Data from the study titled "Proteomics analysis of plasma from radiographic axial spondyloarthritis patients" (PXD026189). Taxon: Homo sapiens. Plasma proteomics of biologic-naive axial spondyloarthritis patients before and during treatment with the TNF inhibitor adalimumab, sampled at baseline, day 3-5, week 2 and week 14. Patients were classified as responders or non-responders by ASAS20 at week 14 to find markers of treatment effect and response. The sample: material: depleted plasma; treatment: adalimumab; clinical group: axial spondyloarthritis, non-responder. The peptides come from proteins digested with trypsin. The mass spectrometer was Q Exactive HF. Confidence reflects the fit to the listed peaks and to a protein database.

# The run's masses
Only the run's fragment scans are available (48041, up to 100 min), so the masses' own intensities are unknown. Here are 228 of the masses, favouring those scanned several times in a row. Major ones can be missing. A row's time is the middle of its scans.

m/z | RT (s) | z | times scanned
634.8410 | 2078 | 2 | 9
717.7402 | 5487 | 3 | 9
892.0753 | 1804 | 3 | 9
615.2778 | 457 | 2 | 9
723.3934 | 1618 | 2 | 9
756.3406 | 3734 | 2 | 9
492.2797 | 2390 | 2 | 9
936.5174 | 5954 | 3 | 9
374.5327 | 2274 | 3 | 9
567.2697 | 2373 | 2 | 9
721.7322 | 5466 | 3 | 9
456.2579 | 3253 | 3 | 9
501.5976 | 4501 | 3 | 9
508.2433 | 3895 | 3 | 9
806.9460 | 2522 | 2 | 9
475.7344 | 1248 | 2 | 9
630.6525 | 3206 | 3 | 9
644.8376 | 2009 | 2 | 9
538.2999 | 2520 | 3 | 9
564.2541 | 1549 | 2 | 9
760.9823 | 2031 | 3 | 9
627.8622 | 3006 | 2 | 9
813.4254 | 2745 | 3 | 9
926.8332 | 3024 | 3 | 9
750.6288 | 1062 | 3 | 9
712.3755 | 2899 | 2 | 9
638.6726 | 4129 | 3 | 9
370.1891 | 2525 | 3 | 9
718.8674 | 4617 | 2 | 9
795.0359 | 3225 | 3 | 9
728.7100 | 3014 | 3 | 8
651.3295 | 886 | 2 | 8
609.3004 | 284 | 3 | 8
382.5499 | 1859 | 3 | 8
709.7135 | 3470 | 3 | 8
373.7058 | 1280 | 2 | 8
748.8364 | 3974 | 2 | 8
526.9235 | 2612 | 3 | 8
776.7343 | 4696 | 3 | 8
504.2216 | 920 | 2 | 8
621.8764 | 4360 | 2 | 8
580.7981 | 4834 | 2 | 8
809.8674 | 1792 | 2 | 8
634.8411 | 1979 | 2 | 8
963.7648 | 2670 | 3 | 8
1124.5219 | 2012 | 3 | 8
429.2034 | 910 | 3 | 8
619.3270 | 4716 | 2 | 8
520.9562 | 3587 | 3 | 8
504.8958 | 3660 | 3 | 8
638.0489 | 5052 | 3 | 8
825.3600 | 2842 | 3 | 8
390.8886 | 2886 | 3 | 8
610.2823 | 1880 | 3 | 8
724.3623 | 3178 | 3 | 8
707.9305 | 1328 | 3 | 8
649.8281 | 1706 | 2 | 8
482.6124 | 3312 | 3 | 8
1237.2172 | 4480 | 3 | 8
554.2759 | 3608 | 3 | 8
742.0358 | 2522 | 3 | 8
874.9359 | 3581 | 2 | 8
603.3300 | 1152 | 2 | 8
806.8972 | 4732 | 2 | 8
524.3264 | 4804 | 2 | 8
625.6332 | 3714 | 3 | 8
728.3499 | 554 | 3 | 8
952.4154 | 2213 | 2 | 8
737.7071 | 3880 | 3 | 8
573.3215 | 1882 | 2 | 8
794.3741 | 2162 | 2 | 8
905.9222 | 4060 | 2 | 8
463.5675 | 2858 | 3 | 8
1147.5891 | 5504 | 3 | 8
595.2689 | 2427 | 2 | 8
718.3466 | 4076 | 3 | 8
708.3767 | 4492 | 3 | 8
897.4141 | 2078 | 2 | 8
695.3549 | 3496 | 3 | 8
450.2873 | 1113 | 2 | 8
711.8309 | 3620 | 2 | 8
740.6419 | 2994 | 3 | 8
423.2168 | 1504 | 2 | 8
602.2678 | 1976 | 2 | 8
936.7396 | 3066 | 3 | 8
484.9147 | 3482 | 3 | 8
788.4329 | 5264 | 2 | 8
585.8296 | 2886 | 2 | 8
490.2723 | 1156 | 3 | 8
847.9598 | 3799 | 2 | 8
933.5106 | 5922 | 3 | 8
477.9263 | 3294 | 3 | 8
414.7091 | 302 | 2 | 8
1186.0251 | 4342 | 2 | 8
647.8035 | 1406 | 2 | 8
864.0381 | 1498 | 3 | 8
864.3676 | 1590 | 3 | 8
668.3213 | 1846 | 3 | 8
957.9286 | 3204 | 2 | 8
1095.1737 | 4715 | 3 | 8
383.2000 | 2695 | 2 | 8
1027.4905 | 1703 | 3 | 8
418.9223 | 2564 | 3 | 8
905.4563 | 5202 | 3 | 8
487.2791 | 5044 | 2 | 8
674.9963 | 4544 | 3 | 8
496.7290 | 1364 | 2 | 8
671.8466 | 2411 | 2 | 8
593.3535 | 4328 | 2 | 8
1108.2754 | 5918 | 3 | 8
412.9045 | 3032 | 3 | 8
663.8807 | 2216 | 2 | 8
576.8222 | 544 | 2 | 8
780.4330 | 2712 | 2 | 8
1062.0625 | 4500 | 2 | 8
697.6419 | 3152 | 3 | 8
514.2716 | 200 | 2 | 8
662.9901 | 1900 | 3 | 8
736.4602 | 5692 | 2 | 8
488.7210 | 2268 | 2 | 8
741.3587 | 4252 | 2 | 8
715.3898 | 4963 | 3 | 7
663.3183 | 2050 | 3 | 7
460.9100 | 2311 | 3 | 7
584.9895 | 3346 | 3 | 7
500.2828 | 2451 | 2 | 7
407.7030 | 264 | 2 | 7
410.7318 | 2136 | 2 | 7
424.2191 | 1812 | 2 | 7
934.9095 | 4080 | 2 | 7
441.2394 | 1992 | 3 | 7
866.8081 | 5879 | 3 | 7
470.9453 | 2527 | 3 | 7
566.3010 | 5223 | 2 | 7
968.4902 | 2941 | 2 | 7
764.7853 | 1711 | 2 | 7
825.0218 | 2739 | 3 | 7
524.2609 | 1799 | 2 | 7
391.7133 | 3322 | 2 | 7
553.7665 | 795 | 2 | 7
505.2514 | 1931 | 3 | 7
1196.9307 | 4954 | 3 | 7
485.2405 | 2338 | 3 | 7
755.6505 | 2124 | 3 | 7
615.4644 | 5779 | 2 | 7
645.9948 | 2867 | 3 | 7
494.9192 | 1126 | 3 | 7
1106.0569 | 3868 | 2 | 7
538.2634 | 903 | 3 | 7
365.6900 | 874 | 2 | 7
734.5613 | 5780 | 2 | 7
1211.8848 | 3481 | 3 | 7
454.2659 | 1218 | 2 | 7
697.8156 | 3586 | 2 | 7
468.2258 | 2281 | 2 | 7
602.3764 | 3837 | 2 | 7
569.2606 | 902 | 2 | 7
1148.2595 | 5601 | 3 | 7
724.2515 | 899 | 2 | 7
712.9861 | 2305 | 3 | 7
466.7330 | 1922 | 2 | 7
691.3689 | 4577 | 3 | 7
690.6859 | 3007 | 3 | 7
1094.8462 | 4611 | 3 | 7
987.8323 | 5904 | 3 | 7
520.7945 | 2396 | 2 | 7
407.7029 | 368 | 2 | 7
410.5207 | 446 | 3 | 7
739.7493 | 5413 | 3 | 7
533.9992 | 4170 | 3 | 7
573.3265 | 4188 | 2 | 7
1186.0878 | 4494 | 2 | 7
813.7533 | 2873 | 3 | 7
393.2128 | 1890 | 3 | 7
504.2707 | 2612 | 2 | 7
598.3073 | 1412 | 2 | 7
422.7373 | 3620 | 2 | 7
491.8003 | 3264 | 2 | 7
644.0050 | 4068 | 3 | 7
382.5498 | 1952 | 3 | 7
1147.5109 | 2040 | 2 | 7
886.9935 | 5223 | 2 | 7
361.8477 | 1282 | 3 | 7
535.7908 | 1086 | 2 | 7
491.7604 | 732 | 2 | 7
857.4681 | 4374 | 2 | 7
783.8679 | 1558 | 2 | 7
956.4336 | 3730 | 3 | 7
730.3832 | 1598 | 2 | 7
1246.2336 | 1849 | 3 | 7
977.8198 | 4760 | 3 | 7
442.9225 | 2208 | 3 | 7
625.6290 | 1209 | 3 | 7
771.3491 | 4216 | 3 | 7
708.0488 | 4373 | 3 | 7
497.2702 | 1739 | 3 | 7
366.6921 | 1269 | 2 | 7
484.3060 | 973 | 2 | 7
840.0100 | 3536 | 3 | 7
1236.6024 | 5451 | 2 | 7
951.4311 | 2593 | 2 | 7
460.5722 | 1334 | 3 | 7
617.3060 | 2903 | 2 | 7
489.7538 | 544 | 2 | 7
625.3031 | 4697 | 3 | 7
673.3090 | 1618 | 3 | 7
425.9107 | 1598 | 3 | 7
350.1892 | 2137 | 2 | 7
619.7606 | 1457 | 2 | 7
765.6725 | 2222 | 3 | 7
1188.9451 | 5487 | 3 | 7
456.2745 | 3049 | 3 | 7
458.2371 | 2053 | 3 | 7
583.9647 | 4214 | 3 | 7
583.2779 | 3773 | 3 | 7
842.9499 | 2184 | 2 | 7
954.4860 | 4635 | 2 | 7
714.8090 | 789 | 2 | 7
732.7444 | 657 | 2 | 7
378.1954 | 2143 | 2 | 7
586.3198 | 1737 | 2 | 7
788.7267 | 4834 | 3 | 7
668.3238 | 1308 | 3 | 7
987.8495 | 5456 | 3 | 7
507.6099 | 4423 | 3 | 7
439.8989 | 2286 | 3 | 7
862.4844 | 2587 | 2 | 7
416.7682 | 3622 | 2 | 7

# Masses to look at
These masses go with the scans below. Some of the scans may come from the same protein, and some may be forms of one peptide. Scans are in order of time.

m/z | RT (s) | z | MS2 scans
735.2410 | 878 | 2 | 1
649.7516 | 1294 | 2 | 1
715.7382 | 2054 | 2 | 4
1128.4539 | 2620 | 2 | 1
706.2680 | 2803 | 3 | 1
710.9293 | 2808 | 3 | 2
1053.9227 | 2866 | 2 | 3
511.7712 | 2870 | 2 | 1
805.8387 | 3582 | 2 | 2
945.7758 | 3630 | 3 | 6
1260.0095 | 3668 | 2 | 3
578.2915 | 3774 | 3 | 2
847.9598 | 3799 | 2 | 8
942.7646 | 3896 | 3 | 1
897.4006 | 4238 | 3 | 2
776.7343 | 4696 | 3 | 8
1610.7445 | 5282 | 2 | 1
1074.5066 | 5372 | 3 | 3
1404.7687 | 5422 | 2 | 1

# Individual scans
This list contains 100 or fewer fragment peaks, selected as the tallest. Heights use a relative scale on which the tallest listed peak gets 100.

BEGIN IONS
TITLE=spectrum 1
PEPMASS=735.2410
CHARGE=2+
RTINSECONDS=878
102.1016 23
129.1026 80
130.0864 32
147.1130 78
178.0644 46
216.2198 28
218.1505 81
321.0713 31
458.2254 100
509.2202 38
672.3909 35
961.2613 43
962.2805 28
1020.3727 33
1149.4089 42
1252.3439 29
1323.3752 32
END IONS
Interpreted peaks: 147.1130 [y1]; 218.1505 [y2]; 509.2202 [y4]; 1020.3727 [y9]; 1149.4089 [y10]; 321.0713 [b2]; 961.2613 [b8]; 1252.3439 [b10]; 1323.3752 [b11]; 129.1026 [y1-18]; 130.0864 [y1-17]
Peptide: C[Carbamidomethyl]C[Carbamidomethyl]ESASEDC[Carbamidomethyl]MAK with a sodium ion in place of a proton (+21.982 Da) (unlocalised) (confidence 0.40)
Source protein: Vitamin D-binding protein (GC, P02774), if the peptide is right

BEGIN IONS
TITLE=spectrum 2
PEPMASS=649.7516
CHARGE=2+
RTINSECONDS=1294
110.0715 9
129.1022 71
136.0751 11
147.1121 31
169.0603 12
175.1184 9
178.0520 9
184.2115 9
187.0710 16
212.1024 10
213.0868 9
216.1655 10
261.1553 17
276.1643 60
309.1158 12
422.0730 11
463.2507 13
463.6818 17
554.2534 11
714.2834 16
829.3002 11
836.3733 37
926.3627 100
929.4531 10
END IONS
Interpreted peaks: 175.1184 [y1]; 276.1643 [y2]; 554.2534 [y4]; 714.2834 [y5]; 829.3002 [y6]; 926.3627 [y7]; 463.6818 [y7^2]; 187.0710 [b2]; 169.0603 [b2-18]; 213.0868 [int. DP]; 136.0751 [immonium Y]
Peptide: EGADPDC[Carbamidomethyl]YDTR (confidence 0.99)
Source protein: Vitamin D-binding protein (GC, P02774)

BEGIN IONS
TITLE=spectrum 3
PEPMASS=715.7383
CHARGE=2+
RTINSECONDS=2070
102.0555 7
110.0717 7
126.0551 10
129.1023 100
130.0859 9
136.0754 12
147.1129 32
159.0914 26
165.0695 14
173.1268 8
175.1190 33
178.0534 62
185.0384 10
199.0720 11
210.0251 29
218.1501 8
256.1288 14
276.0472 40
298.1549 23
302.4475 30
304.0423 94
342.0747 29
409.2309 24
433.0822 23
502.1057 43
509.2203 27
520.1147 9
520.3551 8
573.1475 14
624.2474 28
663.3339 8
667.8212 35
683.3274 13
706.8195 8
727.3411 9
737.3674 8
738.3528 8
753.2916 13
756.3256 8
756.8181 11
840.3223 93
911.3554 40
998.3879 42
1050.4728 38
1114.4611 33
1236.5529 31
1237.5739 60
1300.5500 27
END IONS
Interpreted peaks: 147.1129 [y1]; 218.1501 [y2]; 509.2203 [y4]; 624.2474 [y5]; 753.2916 [y6]; 840.3223 [y7]; 911.3554 [y8]; 998.3879 [y9]; 304.0423 [b2]; 433.0822 [b3]; 520.1147 [b4]; 129.1023 [y1-18]; 130.0859 [y1-17]; 502.1057 [b4-18]; 573.1475 [b5-18]; 276.0472 [a2]; 102.0555 [immonium E]
Peptide: C[Pyro-carbamidomethyl]C[Carbamidomethyl]ESASEDC[Carbamidomethyl]MAK (confidence 0.90)
Source protein: Vitamin D-binding protein (GC, P02774)

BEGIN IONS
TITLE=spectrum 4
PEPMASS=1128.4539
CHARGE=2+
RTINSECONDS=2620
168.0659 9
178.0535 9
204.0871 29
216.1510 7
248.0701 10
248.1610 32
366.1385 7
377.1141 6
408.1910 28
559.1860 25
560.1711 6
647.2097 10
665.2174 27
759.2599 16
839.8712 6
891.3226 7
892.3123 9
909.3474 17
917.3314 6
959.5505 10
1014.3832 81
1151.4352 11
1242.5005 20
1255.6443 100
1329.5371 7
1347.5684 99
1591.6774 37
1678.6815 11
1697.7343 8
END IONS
Interpreted peaks: 248.1610 [y2]; 408.1910 [y3]; 559.1860 [y4]; 759.2599 [y6]; 917.3314 [y8]; 1014.3832 [y9]; 1151.4352 [y10]; 1347.5684 [y12]; 1591.6774 [y14]; 839.8712 [y15^2]; 248.0701 [b2]; 377.1141 [b3]; 665.2174 [b6]; 909.3474 [b8]; 1242.5005 [b11]; 1697.7343 [b16]; 1329.5371 [y12-18]; 560.1711 [b5-18]; 647.2097 [b6-18]; 891.3226 [b8-18]; 892.3123 [b8-17]
Peptide: SC[Carbamidomethyl]ESNSPFPVHPGTAEC[Trioxidation]C[Carbamidomethyl]TK (confidence 0.90)
Source protein: Vitamin D-binding protein (GC, P02774)

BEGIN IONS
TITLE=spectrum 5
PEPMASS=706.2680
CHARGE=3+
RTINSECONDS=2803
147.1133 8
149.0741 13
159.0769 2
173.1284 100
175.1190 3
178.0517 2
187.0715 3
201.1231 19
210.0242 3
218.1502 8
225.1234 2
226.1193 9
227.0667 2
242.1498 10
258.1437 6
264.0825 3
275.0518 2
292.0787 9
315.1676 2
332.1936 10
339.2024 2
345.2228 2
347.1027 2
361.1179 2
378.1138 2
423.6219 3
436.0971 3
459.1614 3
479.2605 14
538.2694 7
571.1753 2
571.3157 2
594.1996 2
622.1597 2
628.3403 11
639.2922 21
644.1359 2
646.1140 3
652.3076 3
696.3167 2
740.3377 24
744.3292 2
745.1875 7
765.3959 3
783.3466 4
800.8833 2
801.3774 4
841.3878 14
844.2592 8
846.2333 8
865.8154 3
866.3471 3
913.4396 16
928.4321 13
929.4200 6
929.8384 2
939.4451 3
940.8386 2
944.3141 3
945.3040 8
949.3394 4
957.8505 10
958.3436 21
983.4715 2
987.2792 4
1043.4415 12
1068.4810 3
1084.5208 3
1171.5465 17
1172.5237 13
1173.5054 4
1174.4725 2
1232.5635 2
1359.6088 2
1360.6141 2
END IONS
Interpreted peaks: 147.1133 [y1]; 218.1502 [y2]; 332.1936 [y3]; 479.2605 [y4]; 639.2922 [y5]; 740.3377 [y6]; 841.3878 [y7]; 928.4321 [y8]; 1043.4415 [y9]; 865.8154 [y14^2]; 201.1231 [b2]; 258.1437 [b3]; 846.2333 [b7]; 945.3040 [b8]; 315.1676 [y3-17]; 173.1284 [a2]; 159.0769 [int. GE-28]; 187.0715 [int. GE]; 347.1027 [int. GEC[Carbamidomethyl]]
Peptide: SLGEC[Carbamidomethyl]C[Carbamidomethyl]DVEDSTTC[Carbamidomethyl]FNAK plus an aluminium ion in place of three protons (+23.958 Da), site not determined (confidence 0.90)
Source protein: Vitamin D-binding protein (GC, P02774)

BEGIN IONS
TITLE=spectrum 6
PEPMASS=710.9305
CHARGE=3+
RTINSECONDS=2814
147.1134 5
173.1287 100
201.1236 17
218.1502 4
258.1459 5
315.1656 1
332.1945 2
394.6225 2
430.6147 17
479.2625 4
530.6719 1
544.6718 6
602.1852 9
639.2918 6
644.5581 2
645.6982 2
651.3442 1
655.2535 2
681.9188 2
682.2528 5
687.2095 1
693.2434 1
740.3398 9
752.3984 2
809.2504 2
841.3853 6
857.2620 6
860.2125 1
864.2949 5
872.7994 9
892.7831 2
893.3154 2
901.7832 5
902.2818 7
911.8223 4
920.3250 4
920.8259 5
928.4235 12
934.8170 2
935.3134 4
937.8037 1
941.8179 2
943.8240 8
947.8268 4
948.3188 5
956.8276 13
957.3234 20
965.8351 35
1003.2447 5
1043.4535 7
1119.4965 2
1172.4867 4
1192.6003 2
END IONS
Against scan 5, the neutral mass is about 13.99 Da heavier. Shared peaks include that scan's y2, y3, y4, y5, y6, y7, y8 and y9. Moved by the same mass, divided by the ion's charge: that scan's b7 to 860.2125, y14^2 to 872.7994.
Interpreted peaks: 147.1134 [y1]; 218.1502 [y2]; 332.1945 [y3]; 479.2625 [y4]; 639.2918 [y5]; 740.3398 [y6]; 841.3853 [y7]; 928.4235 [y8]; 1043.4535 [y9]; 1172.4867 [y10]; 872.7994 [y14^2]; 965.8351 [y16^2]; 681.9188 [y17^3]; 201.1236 [b2]; 258.1459 [b3]; 860.2125 [b7]; 315.1656 [y3-17]; 864.2949 [y14-17^2]; 956.8276 [y16-18^2]; 957.3234 [y16-17^2]; 173.1287 [a2]; 682.2528 [y17^3 M+1]
Peptide: SLGEC[Carbamidomethyl]C[Carbamidomethyl]DVEDSTTC[Carbamidomethyl]FNAK with a calcium ion in place of two protons (+37.947 Da) (unlocalised) (confidence 0.90)
Source protein: Vitamin D-binding protein (GC, P02774)

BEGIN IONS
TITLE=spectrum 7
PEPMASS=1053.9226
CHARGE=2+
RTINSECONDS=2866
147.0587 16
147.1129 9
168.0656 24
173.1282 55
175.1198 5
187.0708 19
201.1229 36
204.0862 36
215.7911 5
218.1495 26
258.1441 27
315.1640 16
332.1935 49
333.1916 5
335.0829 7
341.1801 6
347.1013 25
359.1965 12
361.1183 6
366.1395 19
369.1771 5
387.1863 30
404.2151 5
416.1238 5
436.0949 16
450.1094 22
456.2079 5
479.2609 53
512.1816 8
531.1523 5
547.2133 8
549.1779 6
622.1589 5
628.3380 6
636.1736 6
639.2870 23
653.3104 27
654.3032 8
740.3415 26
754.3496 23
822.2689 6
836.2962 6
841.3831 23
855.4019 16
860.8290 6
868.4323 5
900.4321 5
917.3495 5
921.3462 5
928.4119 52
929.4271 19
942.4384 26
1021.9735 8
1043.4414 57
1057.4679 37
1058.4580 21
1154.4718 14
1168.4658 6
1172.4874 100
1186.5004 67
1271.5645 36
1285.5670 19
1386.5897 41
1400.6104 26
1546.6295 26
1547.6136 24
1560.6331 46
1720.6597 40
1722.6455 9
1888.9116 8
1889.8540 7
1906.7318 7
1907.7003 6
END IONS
Interpreted peaks: 147.1129 [y1]; 218.1495 [y2]; 332.1935 [y3]; 479.2609 [y4]; 639.2870 [y5]; 740.3415 [y6]; 841.3831 [y7]; 928.4119 [y8]; 1043.4414 [y9]; 1172.4874 [y10]; 1271.5645 [y11]; 1400.6104 [y12]; 1560.6331 [y13]; 1720.6597 [y14]; 860.8290 [y14^2]; 1906.7318 [y16]; 201.1229 [b2]; 258.1441 [b3]; 387.1863 [b4]; 547.2133 [b5]; 836.2962 [b7]; 315.1640 [y3-17]; 1154.4718 [y10-18]; 369.1771 [b4-18]; 917.3495 [b8-18]; 173.1282 [a2]; 187.0708 [int. GE]; 347.1013 [int. GEC[Carbamidomethyl]]; 450.1094 [int. EC[Carbamidomethyl]C[Carbamidomethyl]]; 549.1779 [int. C[Carbamidomethyl]C[Carbamidomethyl]D[Methyl]V]
Peptide: SLGEC[Carbamidomethyl]C[Carbamidomethyl]D[Methyl]VEDSTTC[Carbamidomethyl]FNAK (confidence 0.50) / SLGEC[Carbamidomethyl]C[Carbamidomethyl]DVE[Methyl]DSTTC[Carbamidomethyl]FNAK (confidence 0.25) / SLGEC[Carbamidomethyl]C[Carbamidomethyl]DVED[Methyl]STTC[Carbamidomethyl]FNAK (confidence 0.10)
Positional isomers that this scan does not fully resolve.
Source protein: Vitamin D-binding protein (GC, P02774)

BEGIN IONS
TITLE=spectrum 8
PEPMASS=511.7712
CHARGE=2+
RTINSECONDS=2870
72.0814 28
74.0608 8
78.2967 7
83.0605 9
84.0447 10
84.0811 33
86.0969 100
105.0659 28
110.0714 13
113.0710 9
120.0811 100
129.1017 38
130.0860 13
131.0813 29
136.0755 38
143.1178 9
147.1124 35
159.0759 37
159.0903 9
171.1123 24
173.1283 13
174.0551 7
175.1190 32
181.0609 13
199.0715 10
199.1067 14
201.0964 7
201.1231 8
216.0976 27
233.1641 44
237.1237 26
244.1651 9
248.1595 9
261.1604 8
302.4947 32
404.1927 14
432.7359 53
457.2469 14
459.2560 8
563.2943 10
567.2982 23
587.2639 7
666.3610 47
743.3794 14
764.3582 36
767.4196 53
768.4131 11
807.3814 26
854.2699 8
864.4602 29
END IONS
Interpreted peaks: 147.1124 [y1]; 567.2982 [y4]; 666.3610 [y5]; 767.4196 [y6]; 864.4602 [y7]; 432.7359 [y7^2]; 159.0759 [b2]; 129.1017 [y1-18]; 130.0860 [y1-17]; 131.0813 [a2]; 171.1123 [int. PT-28]; 173.1283 [int. TV-28]; 199.1067 [int. PT]; 201.1231 [int. TV]; 233.1641 [int. FL-28]; 261.1604 [int. FL]; 72.0814 [immonium V]; 74.0608 [immonium T]; 84.0811 [immonium K-17]; 86.0969 [immonium L/I]; 120.0811 [immonium F]
Peptide: ASPTVC[Carbamidomethyl]FLK (confidence 0.99)
Source protein: Vitamin D-binding protein (GC, P02774)

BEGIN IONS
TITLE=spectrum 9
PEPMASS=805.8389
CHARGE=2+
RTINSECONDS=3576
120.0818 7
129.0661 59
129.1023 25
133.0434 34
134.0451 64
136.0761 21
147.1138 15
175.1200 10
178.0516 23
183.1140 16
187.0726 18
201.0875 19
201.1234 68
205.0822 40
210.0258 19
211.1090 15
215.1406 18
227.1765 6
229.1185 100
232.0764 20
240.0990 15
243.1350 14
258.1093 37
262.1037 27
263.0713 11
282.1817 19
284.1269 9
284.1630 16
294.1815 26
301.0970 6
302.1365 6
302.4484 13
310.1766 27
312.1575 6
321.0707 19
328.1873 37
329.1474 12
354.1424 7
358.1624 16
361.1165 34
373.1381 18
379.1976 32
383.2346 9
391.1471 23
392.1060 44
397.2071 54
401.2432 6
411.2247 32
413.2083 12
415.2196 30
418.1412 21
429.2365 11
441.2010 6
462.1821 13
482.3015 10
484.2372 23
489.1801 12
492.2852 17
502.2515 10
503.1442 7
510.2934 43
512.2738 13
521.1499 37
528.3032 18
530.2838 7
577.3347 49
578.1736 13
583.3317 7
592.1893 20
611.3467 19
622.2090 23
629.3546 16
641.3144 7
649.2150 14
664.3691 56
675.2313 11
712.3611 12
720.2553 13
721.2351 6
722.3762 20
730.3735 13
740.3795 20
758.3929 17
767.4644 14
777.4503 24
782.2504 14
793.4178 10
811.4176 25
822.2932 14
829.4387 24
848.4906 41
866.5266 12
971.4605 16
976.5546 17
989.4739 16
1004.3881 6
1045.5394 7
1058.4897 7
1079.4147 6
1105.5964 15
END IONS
Interpreted peaks: 134.0451 [y1]; 205.0822 [y2]; 262.1037 [y3]; 391.1471 [y4]; 462.1821 [y5]; 622.2090 [y6]; 782.2504 [y7]; 229.1185 [b2]; 328.1873 [b3]; 415.2196 [b4]; 528.3032 [b5]; 629.3546 [b6]; 758.3929 [b7]; 829.4387 [b8]; 187.0726 [y2-18]; 373.1381 [y4-18]; 211.1090 [b2-18]; 310.1766 [b3-18]; 397.2071 [b4-18]; 510.2934 [b5-18]; 611.3467 [b6-18]; 740.3795 [b7-18]; 811.4176 [b8-18]; 971.4605 [b9-18]; 201.1234 [a2]; 240.0990 [int. AEG-18]; 258.1093 [int. AEG]; 284.1269 [int. TEA-18]; 302.1365 [int. TEA]; 329.1474 [int. AEGA]; 361.1165 [int. EAC[Carbamidomethyl]]; 392.1060 [int. AC[Carbamidomethyl]C[Carbamidomethyl]]; 401.2432 [int. VSLT]; 418.1412 [int. C[Carbamidomethyl]AEG]; 521.1499 [int. EAC[Carbamidomethyl]C[Carbamidomethyl]]; 133.0434 [immonium C(cam)]
Peptide: EVVSLTEAC[Carbamidomethyl]C[Carbamidomethyl]AEGAD (confidence 0.99)
Source protein: Vitamin D-binding protein (GC, P02774)

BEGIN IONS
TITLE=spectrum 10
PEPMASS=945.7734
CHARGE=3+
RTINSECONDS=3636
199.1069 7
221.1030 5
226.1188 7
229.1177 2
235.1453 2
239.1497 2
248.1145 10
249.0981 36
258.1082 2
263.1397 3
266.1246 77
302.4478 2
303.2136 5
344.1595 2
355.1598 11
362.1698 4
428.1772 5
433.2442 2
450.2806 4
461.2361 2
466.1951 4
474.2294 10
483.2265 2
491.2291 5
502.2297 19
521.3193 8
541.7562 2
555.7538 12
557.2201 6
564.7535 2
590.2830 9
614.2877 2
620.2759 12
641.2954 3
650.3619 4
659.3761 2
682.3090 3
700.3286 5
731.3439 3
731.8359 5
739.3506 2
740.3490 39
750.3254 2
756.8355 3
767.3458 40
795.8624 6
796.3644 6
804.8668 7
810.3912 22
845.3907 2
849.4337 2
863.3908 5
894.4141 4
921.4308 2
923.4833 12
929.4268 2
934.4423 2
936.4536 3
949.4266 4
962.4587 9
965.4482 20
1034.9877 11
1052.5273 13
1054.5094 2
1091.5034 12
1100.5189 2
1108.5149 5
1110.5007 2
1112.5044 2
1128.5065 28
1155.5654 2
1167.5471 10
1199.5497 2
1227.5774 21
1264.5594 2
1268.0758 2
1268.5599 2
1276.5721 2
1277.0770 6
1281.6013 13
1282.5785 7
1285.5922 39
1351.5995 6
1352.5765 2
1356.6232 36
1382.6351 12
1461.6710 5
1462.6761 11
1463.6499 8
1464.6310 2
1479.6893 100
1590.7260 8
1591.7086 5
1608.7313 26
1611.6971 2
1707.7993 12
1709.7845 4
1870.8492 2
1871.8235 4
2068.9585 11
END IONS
Interpreted peaks: 303.2136 [y2]; 450.2806 [y3]; 521.3193 [y4]; 650.3619 [y5]; 810.3912 [y6]; 923.4833 [y7]; 1052.5273 [y8]; 1167.5471 [y9]; 1281.6013 [y10]; 641.2954 [y10^2]; 1382.6351 [y11]; 1479.6893 [y12]; 740.3490 [y12^2]; 1608.7313 [y13]; 804.8668 [y13^2]; 1707.7993 [y14]; 1870.8492 [y15]; 2068.9585 [y17]; 1034.9877 [y17^2]; 1108.5149 [y18^2]; 1285.5922 [y21^2]; 266.1246 [b2]; 491.2291 [b4]; 620.2759 [b5]; 767.3458 [b6]; 965.4482 [b8]; 483.2265 [b8^2]; 1128.5065 [b9]; 564.7535 [b9^2]; 1227.5774 [b10]; 614.2877 [b10^2]; 1356.6232 [b11]; 1264.5594 [y10-17]; 1461.6710 [y12-18]; 1462.6761 [y12-17]; 731.3439 [y12-18^2]; 731.8359 [y12-17^2]; 1590.7260 [y13-18]; 1591.7086 [y13-17]; 795.8624 [y13-18^2]; 796.3644 [y13-17^2]; 845.3907 [y14-18^2]; 1276.5721 [y21-18^2]; 1277.0770 [y21-17^2]; 248.1145 [b2-18]; 249.0981 [b2-17]; 750.3254 [b6-17]; 1110.5007 [b9-18]; 555.7538 [b9-18^2]; 739.3506 [a6]; 1100.5189 [a9]; 199.1069 [int. PT]; 226.1188 [int. QP]; 229.1177 [int. VE]; 235.1453 [int. YV-28]; 258.1082 [int. QE]; 263.1397 [int. YV]; 344.1595 [int. PTY-18]; 355.1598 [int. PQE]; 362.1698 [int. PTY]; 428.1772 [int. PTND]; 461.2361 [int. PTYV]; 502.2297 [int. PQEF]; 557.2201 [int. PTNDE]; 590.2830 [int. PTYVE]; 700.3286 [int. PQEFPT]
Peptide: HQPQEFPTYVEPTNDEIC[Carbamidomethyl]EAFRK (confidence 0.99)
Source protein: Vitamin D-binding protein (GC, P02774)

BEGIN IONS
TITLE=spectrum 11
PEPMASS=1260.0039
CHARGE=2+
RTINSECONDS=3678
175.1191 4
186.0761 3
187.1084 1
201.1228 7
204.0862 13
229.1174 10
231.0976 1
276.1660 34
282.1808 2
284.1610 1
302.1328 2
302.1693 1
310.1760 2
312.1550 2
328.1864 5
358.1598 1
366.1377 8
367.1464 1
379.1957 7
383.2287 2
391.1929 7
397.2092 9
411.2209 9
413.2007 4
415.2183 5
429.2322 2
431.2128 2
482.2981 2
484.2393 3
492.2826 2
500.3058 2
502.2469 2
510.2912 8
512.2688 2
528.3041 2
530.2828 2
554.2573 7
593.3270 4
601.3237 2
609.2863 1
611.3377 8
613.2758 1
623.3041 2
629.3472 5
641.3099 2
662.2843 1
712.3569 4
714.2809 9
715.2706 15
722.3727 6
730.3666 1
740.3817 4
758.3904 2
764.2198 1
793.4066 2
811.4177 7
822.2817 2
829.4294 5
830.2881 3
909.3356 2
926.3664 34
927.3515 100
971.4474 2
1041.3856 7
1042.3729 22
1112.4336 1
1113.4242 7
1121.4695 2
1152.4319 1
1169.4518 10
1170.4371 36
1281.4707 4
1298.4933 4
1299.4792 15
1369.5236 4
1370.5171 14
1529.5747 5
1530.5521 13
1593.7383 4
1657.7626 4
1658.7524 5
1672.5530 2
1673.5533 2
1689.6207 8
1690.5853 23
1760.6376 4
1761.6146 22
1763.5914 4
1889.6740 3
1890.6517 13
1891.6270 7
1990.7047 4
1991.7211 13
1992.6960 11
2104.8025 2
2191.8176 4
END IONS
Interpreted peaks: none
Peptide: not identified

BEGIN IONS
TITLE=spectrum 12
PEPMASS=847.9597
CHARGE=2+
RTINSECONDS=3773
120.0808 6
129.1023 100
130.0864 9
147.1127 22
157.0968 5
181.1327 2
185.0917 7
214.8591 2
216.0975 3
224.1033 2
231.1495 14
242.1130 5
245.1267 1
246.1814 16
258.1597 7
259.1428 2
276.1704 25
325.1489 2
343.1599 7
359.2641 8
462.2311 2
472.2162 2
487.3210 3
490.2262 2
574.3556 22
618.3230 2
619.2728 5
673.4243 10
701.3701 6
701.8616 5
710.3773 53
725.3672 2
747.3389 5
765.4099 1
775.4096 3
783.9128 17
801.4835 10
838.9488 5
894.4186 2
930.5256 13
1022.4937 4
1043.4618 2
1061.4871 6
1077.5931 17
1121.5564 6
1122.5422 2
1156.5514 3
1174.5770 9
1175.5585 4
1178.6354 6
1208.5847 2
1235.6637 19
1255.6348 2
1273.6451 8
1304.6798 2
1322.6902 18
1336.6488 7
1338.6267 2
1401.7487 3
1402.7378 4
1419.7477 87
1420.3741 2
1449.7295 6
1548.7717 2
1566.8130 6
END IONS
Interpreted peaks: 147.1127 [y1]; 246.1814 [y2]; 359.2641 [y3]; 487.3210 [y4]; 574.3556 [y5]; 673.4243 [y6]; 801.4835 [y7]; 930.5256 [y8]; 1077.5931 [y9]; 1178.6354 [y10]; 1235.6637 [y11]; 1322.6902 [y12]; 1419.7477 [y13]; 710.3773 [y13^2]; 1566.8130 [y14]; 783.9128 [y14^2]; 276.1704 [b2]; 618.3230 [b6]; 1022.4937 [b9]; 1121.5564 [b10]; 1208.5847 [b11]; 1336.6488 [b12]; 1449.7295 [b13]; 725.3672 [b13^2]; 129.1023 [y1-18]; 130.0864 [y1-17]; 1304.6798 [y12-18]; 1401.7487 [y13-18]; 701.3701 [y13-18^2]; 701.8616 [y13-17^2]; 258.1597 [b2-18]; 259.1428 [b2-17]; 838.9488 [precursor-18^2]; 157.0968 [int. PS-28]; 185.0917 [int. PS]; 216.0975 [int. SQ]; 224.1033 [int. PSG-18]; 242.1130 [int. PSG]; 245.1267 [int. FP]; 343.1599 [int. PSGT]; 490.2262 [int. PSGTF]; 619.2728 [int. PSGTFE]; 120.0808 [immonium F]
Peptide: KFPSGTFEQVSQLVK (confidence 0.99)
Source protein: Vitamin D-binding protein (GC, P02774)

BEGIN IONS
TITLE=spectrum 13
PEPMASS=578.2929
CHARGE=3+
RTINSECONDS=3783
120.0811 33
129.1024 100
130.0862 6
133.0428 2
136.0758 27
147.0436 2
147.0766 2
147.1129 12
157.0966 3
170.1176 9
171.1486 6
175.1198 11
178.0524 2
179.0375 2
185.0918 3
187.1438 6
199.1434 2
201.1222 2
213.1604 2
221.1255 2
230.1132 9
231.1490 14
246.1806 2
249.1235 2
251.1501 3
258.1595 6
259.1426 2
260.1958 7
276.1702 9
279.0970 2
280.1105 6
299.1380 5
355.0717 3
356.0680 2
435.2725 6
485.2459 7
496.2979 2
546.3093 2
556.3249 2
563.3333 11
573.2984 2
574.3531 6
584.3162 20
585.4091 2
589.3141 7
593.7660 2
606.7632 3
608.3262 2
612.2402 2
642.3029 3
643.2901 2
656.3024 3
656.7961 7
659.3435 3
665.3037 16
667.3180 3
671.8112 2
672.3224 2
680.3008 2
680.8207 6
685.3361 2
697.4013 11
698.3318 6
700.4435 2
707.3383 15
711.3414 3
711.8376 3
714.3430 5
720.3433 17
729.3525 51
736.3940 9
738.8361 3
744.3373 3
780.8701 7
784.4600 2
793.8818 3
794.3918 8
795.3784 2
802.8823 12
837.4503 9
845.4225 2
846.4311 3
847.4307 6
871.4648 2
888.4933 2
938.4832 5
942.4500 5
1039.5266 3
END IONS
Against scan 12, this peptide measures about 37.95 Da heavier. Shared peaks include scan 12's b2, y1, y2 and y5. Shifted by that mass, divided by the ion's charge: scan 12's b13^2 to 744.3373, y13^2 to 729.3525, y14^2 to 802.8823.
Interpreted peaks: 147.1129 [y1]; 246.1806 [y2]; 574.3531 [y5]; 680.8207 [y12^2]; 729.3525 [y13^2]; 802.8823 [y14^2]; 276.1702 [b2]; 259.1426 [b5^2]; 744.3373 [b13^2]; 793.8818 [b14^2]; 129.1024 [y1-18]; 130.0862 [y1-17]; 784.4600 [y7-17]; 671.8112 [y12-18^2]; 672.3224 [y12-17^2]; 720.3433 [y13-18^2]; 258.1595 [b2-18]; 120.0811 [immonium F]
Peptide: KFPSGTFEQVSQLVK plus a potassium ion in place of a proton (+37.956 Da), site not determined (confidence 0.90)
Source protein: Vitamin D-binding protein (GC, P02774)

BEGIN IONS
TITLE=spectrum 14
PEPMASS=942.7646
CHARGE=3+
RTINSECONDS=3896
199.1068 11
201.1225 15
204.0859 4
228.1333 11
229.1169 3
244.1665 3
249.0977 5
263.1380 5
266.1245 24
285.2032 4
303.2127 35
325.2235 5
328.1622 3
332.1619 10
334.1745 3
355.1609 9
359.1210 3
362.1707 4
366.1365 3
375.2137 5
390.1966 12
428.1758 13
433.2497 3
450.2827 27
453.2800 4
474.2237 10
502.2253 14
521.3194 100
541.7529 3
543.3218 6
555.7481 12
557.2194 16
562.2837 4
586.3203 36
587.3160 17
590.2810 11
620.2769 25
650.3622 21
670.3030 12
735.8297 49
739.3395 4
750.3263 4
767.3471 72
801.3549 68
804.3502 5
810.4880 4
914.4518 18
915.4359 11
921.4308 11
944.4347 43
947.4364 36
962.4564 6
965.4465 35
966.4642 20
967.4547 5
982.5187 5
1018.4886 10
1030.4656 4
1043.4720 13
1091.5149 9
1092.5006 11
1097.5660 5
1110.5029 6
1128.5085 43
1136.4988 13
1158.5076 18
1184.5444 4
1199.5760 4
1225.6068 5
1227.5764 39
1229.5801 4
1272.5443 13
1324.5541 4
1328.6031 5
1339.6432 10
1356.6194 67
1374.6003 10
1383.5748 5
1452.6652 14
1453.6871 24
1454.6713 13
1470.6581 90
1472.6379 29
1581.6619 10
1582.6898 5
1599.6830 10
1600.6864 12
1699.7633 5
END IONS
Relative to scan 10, the neutral mass is about 9.03 Da lighter. Recurring here: scan 10's b8, b9, b10, b11, y2, y3, y4 and y5. Moved by the same mass, divided by the ion's charge: that scan's y6 to 801.3549, y9 to 1158.5076, y12 to 1470.6581, y12^2 to 735.8297, y13 to 1599.6830.
Interpreted peaks: 303.2127 [y2]; 450.2827 [y3]; 521.3194 [y4]; 650.3622 [y5]; 801.3549 [y6]; 1043.4720 [y8]; 1158.5076 [y9]; 1272.5443 [y10]; 1470.6581 [y12]; 735.8297 [y12^2]; 1599.6830 [y13]; 1030.4656 [y17^2]; 266.1245 [b2]; 620.2769 [b5]; 767.3471 [b6]; 965.4465 [b8]; 1128.5085 [b9]; 1227.5764 [b10]; 1356.6194 [b11]; 285.2032 [y2-18]; 249.0977 [b2-17]; 750.3263 [b6-17]; 947.4364 [b8-18]; 474.2237 [b8-18^2]; 1110.5029 [b9-18]; 555.7481 [b9-18^2]; 670.3030 [b11-17^2]; 1199.5760 [a10]; 199.1068 [int. PT]; 201.1225 [int. VE-28]; 229.1169 [int. VE]; 263.1380 [int. YV]; 355.1609 [int. PQE]; 359.1210 [int. NDE]; 362.1707 [int. PTY]; 375.2137 [int. AFR]; 428.1758 [int. PTND]; 502.2253 [int. PQEF]; 557.2194 [int. PTNDE]; 590.2810 [int. PTYVE]; 1600.6864 [y13 M+1]
Peptide: HQPQEFPTYVEPTNDEIC[Trioxidation]EAFRK (confidence 0.90)
Source protein: Vitamin D-binding protein (GC, P02774)

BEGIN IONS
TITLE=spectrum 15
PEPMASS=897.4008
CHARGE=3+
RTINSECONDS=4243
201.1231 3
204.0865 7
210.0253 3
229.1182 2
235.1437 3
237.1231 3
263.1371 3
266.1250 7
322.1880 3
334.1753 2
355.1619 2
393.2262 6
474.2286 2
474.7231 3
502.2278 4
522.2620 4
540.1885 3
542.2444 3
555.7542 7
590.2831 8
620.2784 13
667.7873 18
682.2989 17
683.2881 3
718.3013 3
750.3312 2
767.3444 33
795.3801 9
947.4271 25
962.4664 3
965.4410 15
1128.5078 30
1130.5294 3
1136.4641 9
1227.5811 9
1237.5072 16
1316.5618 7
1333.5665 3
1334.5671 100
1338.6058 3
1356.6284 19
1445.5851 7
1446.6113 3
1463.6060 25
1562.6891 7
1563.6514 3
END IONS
Compared with scan 10, the neutral mass is about 145.12 Da lighter. Recurring here: scan 10's b2, b5, b6, b8, b9, b10 and b11. Moved by the same mass, divided by the ion's charge: scan 10's y10 to 1136.4641 (y9 here), y11 to 1237.5072 (y10 here), y12 to 1334.5671 (y11 here), y12^2 to 667.7873 (y11^2 here), y13 to 1463.6060 (y12 here).
Interpreted peaks: 322.1880 [y2]; 393.2262 [y3]; 522.2620 [y4]; 682.2989 [y5]; 795.3801 [y6]; 1136.4641 [y9]; 1237.5072 [y10]; 1334.5671 [y11]; 667.7873 [y11^2]; 1463.6060 [y12]; 1562.6891 [y13]; 266.1250 [b2]; 620.2784 [b5]; 767.3444 [b6]; 965.4410 [b8]; 1128.5078 [b9]; 1227.5811 [b10]; 1356.6284 [b11]; 1316.5618 [y11-18]; 1445.5851 [y12-18]; 750.3312 [b6-17]; 947.4271 [b8-18]; 474.2286 [b8-18^2]; 555.7542 [b9-18^2]; 1338.6058 [b11-18]; 201.1231 [int. VE-28]; 229.1182 [int. VE]; 235.1437 [int. YV-28]; 263.1371 [int. YV]; 355.1619 [int. PQE]; 502.2278 [int. PQEF]; 590.2831 [int. PTYVE]
Peptide: HQPQEFPTYVEPTN[Ammonia-loss]DEIC[Carbamidomethyl]EAFR (confidence 0.70)
Source protein: Vitamin D-binding protein (GC, P02774), if the peptide is right

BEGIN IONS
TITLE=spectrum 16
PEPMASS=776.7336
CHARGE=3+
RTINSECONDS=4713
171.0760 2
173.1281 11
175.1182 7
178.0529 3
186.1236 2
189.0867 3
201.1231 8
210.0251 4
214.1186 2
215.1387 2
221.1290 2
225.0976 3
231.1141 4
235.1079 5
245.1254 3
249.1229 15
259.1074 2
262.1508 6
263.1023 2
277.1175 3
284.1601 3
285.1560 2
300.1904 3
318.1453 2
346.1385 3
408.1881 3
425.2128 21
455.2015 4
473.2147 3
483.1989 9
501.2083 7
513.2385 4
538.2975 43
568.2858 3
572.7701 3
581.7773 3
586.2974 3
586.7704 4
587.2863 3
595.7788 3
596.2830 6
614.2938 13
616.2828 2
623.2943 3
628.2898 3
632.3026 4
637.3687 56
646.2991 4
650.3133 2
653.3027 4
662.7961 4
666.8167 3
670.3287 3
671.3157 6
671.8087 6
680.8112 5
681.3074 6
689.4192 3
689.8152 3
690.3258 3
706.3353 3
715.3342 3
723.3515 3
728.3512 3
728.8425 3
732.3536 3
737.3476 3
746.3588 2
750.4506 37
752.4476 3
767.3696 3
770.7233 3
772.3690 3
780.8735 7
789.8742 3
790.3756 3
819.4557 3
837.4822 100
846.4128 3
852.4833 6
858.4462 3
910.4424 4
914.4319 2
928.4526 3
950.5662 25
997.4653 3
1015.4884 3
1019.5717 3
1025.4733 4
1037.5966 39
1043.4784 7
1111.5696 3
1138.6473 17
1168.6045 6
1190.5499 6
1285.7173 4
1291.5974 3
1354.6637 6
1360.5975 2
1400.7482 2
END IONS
Interpreted peaks: 175.1182 [y1]; 262.1508 [y2]; 425.2128 [y3]; 538.2975 [y4]; 637.3687 [y5]; 750.4506 [y6]; 837.4822 [y7]; 950.5662 [y8]; 1037.5966 [y9]; 1138.6473 [y10]; 1285.7173 [y11]; 1400.7482 [y12]; 277.1175 [b2]; 501.2083 [b4]; 614.2938 [b5]; 671.3157 [b6]; 928.4526 [b8]; 1043.4784 [b9]; 1190.5499 [b10]; 595.7788 [b10^2]; 1291.5974 [b11]; 646.2991 [b11^2]; 689.8152 [b12^2]; 746.3588 [b13^2]; 789.8742 [b14^2]; 846.4128 [b15^2]; 245.1254 [y2-17]; 408.1881 [y3-17]; 259.1074 [b2-18]; 346.1385 [b3-18]; 483.1989 [b4-18]; 596.2830 [b5-18]; 653.3027 [b6-18]; 910.4424 [b8-18]; 1025.4733 [b9-18]; 513.2385 [b9-18^2]; 586.7704 [b10-18^2]; 680.8112 [b12-18^2]; 681.3074 [b12-17^2]; 737.3476 [b13-18^2]; 780.8735 [b14-18^2]; 249.1229 [a2]; 473.2147 [a4]; 586.2974 [a5]; 1015.4884 [a9]; 770.7233 [precursor-18^3]; 171.0760 [int. TS-18]; 173.1281 [int. SL-28]; 186.1236 [int. GK]; 189.0867 [int. TS]; 201.1231 [int. SL]; 225.0976 [int. SH]; 235.1079 [int. FS]; 263.1023 [int. DF]; 300.1904 [int. SLV]; 790.3756 [b14^2 M+1]
Peptide: EFSHLGKEDFTSLSLVLYSR (confidence 0.99)
Source protein: Vitamin D-binding protein (GC, P02774)

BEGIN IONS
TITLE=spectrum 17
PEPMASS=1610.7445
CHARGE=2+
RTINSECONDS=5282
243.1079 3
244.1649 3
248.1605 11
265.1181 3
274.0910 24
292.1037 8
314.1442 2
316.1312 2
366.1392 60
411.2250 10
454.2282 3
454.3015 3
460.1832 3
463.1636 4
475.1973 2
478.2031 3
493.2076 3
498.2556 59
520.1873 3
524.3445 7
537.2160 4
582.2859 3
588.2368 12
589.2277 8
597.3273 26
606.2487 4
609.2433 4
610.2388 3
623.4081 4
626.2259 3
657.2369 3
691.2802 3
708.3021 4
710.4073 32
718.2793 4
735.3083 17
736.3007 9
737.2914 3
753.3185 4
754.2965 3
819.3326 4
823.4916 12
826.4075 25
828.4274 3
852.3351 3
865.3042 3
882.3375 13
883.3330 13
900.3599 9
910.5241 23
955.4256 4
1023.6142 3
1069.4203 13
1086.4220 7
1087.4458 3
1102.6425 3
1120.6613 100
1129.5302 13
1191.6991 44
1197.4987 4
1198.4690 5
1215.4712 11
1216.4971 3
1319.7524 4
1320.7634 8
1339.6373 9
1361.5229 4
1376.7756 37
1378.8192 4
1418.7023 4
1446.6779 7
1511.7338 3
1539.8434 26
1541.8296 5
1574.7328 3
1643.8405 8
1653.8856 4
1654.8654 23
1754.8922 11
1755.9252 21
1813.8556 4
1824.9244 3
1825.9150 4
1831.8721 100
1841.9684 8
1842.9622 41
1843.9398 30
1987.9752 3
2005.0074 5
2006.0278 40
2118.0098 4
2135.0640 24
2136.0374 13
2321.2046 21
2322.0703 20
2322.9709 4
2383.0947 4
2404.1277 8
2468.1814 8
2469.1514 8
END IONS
Interpreted peaks: 248.1605 [y2]; 411.2250 [y3]; 498.2556 [y4]; 597.3273 [y5]; 710.4073 [y6]; 823.4916 [y7]; 910.5241 [y8]; 1023.6142 [y9]; 1120.6613 [y10]; 1191.6991 [y11]; 1319.7524 [y12]; 1376.7756 [y13]; 1539.8434 [y14]; 1654.8654 [y15]; 1755.9252 [y16]; 1842.9622 [y17]; 2006.0278 [y18]; 2135.0640 [y19]; 2468.1814 [y21]; 606.2487 [b5]; 753.3185 [b6]; 900.3599 [b7]; 1086.4220 [b8]; 1215.4712 [b9]; 1102.6425 [y10-18]; 1824.9244 [y17-18]; 1825.9150 [y17-17]; 1987.9752 [y18-18]; 2118.0098 [y19-17]; 460.1832 [b4-18]; 588.2368 [b5-18]; 589.2277 [b5-17]; 735.3083 [b6-18]; 736.3007 [b6-17]; 882.3375 [b7-18]; 883.3330 [b7-17]; 1069.4203 [b8-17]; 1198.4690 [b9-17]; 1361.5229 [b10-17]; 265.1181 [a2]; 243.1079 [int. NQ]; 314.1442 [int. ANQ]; 316.1312 [int. WE]; 463.1636 [int. M[Oxidation]WE]; 524.3445 [int. PLSLL]; 537.2160 [int. NQFM[Oxidation]]; 623.4081 [int. PLSLLV]; 626.2259 [int. M[Oxidation]WEY]
Peptide: EYANQFM[Oxidation]WEYSTN[Deamidated]YGQAPLSLLVSYTK (confidence 0.98)
Source protein: Vitamin D-binding protein (GC, P02774)

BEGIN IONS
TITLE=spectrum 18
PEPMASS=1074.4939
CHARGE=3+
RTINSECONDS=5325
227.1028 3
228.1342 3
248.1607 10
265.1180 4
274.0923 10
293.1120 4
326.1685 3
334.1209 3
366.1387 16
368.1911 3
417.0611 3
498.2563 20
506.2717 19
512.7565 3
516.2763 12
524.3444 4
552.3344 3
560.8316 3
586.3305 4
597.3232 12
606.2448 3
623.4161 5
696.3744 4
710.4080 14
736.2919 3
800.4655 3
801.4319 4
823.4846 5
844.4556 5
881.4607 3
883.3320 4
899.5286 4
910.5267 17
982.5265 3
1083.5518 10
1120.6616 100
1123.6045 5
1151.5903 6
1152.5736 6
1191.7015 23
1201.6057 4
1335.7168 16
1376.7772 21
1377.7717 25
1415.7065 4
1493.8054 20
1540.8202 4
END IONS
Interpreted peaks: 248.1607 [y2]; 498.2563 [y4]; 597.3232 [y5]; 710.4080 [y6]; 823.4846 [y7]; 910.5267 [y8]; 1120.6616 [y10]; 560.8316 [y10^2]; 1191.7015 [y11]; 1377.7717 [y13]; 1540.8202 [y14]; 293.1120 [b2]; 1152.5736 [y20-17^2]; 736.2919 [b6-18]; 883.3320 [b7-18]; 265.1180 [a2]; 334.1209 [int. M[Oxidation]W]; 524.3444 [int. PLSLL]; 623.4161 [int. PLSLLV]
Peptide: EYANQ[Deamidated]FM[Oxidation]WEYSTNYGQ[Deamidated]APLSLLVSYTK (confidence 0.25) / EYAN[Deamidated]QFM[Oxidation]WEYSTNYGQ[Deamidated]APLSLLVSYTK (confidence 0.25) / EYANQFM[Oxidation]WEYSTN[Deamidated]YGQ[Deamidated]APLSLLVSYTK (confidence 0.10) / EYANQ[Deamidated]FM[Oxidation]WEYSTN[Deamidated]YGQAPLSLLVSYTK (confidence 0.05)
Positional isomers that this scan does not fully resolve.
Source protein: Vitamin D-binding protein (GC, P02774), if the peptide is right

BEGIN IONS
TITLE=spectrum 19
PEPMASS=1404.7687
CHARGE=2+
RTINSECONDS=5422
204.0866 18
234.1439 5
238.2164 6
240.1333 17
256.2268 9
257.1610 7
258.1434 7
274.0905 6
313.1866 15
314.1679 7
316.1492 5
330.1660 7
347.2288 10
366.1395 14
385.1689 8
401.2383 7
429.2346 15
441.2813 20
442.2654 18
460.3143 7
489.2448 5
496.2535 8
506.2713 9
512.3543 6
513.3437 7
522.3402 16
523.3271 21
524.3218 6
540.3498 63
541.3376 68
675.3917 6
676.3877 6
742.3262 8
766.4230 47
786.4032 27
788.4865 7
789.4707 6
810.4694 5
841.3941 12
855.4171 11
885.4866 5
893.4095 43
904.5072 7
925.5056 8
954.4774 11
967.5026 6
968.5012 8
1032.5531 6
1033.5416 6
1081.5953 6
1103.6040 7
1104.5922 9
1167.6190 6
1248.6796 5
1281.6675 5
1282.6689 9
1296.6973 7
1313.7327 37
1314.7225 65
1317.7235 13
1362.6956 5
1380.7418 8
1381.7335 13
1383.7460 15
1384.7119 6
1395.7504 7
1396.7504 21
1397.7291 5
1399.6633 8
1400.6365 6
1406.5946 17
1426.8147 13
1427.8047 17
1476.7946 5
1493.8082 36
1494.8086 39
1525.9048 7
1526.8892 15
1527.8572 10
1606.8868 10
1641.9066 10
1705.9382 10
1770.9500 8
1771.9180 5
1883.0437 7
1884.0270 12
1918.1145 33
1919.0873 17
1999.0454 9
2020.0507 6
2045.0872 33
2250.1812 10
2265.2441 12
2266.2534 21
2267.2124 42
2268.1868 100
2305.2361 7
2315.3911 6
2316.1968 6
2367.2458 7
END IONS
Interpreted peaks: 234.1439 [y2]; 347.2288 [y3]; 460.3143 [y4]; 676.3877 [y6]; 789.4707 [y7]; 904.5072 [y8]; 1033.5416 [y9]; 1104.5922 [y10]; 1314.7225 [y12]; 1427.8047 [y13]; 1526.8892 [y14]; 1641.9066 [y15]; 1770.9500 [y16]; 1884.0270 [y17]; 1999.0454 [y18]; 2268.1868 [y21]; 2367.2458 [y22]; 314.1679 [b3]; 442.2654 [b4]; 541.3376 [b5]; 810.4694 [b8]; 925.5056 [b9]; 1167.6190 [b11]; 1282.6689 [b12]; 1381.7335 [b13]; 1494.8086 [b14]; 2020.0507 [b19]; 1296.6973 [y12-18]; 2250.1812 [y21-18]; 523.3271 [b5-18]; 1476.7946 [b14-18]; 513.3437 [a5]; 1395.7504 [precursor-18^2]; 330.1660 [int. DIT]; 429.2346 [int. N[Deamidated]ILS]
Peptide: LAQ[Deamidated]KVPTADLEDVLPLAEDITN[Deamidated]ILSK (confidence 0.65) / LAQKVPTADLEDVLPLAEDITN[Deamidated]ILSK via the M+1 peak (confidence 0.05)
The 1 Da shift has two readings: isotope or deamidation.
Source protein: Vitamin D-binding protein (GC, P02774), if the peptide is right

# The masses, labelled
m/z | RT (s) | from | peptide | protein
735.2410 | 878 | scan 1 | C[Carbamidomethyl]C[Carbamidomethyl]ESASEDC[Carbamidomethyl]MAK plus a sodium ion in place of a proton (+21.982 Da), site not determined (only a guess) | GC, if the peptide is right
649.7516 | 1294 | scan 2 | EGADPDC[Carbamidomethyl]YDTR | GC
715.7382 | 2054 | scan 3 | C[Pyro-carbamidomethyl]C[Carbamidomethyl]ESASEDC[Carbamidomethyl]MAK | GC
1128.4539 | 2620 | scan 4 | SC[Carbamidomethyl]ESNSPFPVHPGTAEC[Trioxidation]C[Carbamidomethyl]TK | GC
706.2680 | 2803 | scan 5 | SLGEC[Carbamidomethyl]C[Carbamidomethyl]DVEDSTTC[Carbamidomethyl]FNAK plus an aluminium ion in place of three protons (+23.958 Da), site not determined | GC
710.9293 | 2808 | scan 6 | SLGEC[Carbamidomethyl]C[Carbamidomethyl]DVEDSTTC[Carbamidomethyl]FNAK plus a calcium ion in place of two protons (+37.947 Da), site not determined | GC
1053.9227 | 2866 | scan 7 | SLGEC[Carbamidomethyl]C[Carbamidomethyl]D[Methyl]VEDSTTC[Carbamidomethyl]FNAK (site uncertain) | GC
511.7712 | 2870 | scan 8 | ASPTVC[Carbamidomethyl]FLK | GC
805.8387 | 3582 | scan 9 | EVVSLTEAC[Carbamidomethyl]C[Carbamidomethyl]AEGAD | GC
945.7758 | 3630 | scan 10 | HQPQEFPTYVEPTNDEIC[Carbamidomethyl]EAFRK | GC
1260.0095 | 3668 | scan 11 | not assigned | -
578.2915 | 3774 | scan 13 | KFPSGTFEQVSQLVK and a potassium ion in place of a proton (+37.956 Da), position not fixed by the fragments | GC
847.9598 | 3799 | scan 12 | KFPSGTFEQVSQLVK | GC
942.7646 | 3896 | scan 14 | HQPQEFPTYVEPTNDEIC[Trioxidation]EAFRK | GC
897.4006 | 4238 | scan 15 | HQPQEFPTYVEPTN[Ammonia-loss]DEIC[Carbamidomethyl]EAFR (uncertain) | GC, if the peptide is right
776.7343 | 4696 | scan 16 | EFSHLGKEDFTSLSLVLYSR | GC
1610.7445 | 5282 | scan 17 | EYANQFM[Oxidation]WEYSTN[Deamidated]YGQAPLSLLVSYTK | GC
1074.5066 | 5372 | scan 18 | EYANQ[Deamidated]FM[Oxidation]WEYSTNYGQ[Deamidated]APLSLLVSYTK (only a guess) | GC, if the peptide is right
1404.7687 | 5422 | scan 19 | LAQ[Deamidated]KVPTADLEDVLPLAEDITN[Deamidated]ILSK (uncertain) | GC, if the peptide is right

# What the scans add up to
- Scans 2, 3, 4, 5, 6, 7, 8, 9, 10, 12, 13, 14, 16 and 17: 10 peptides of Vitamin D-binding protein (GC, P02774). These scans cover residues 31-87, 95-114, 128-150, 154-180, 193-201, 265-276 and 371-388 of its 474 residues. Scans 1, 15, 18 and 19 may belong here too.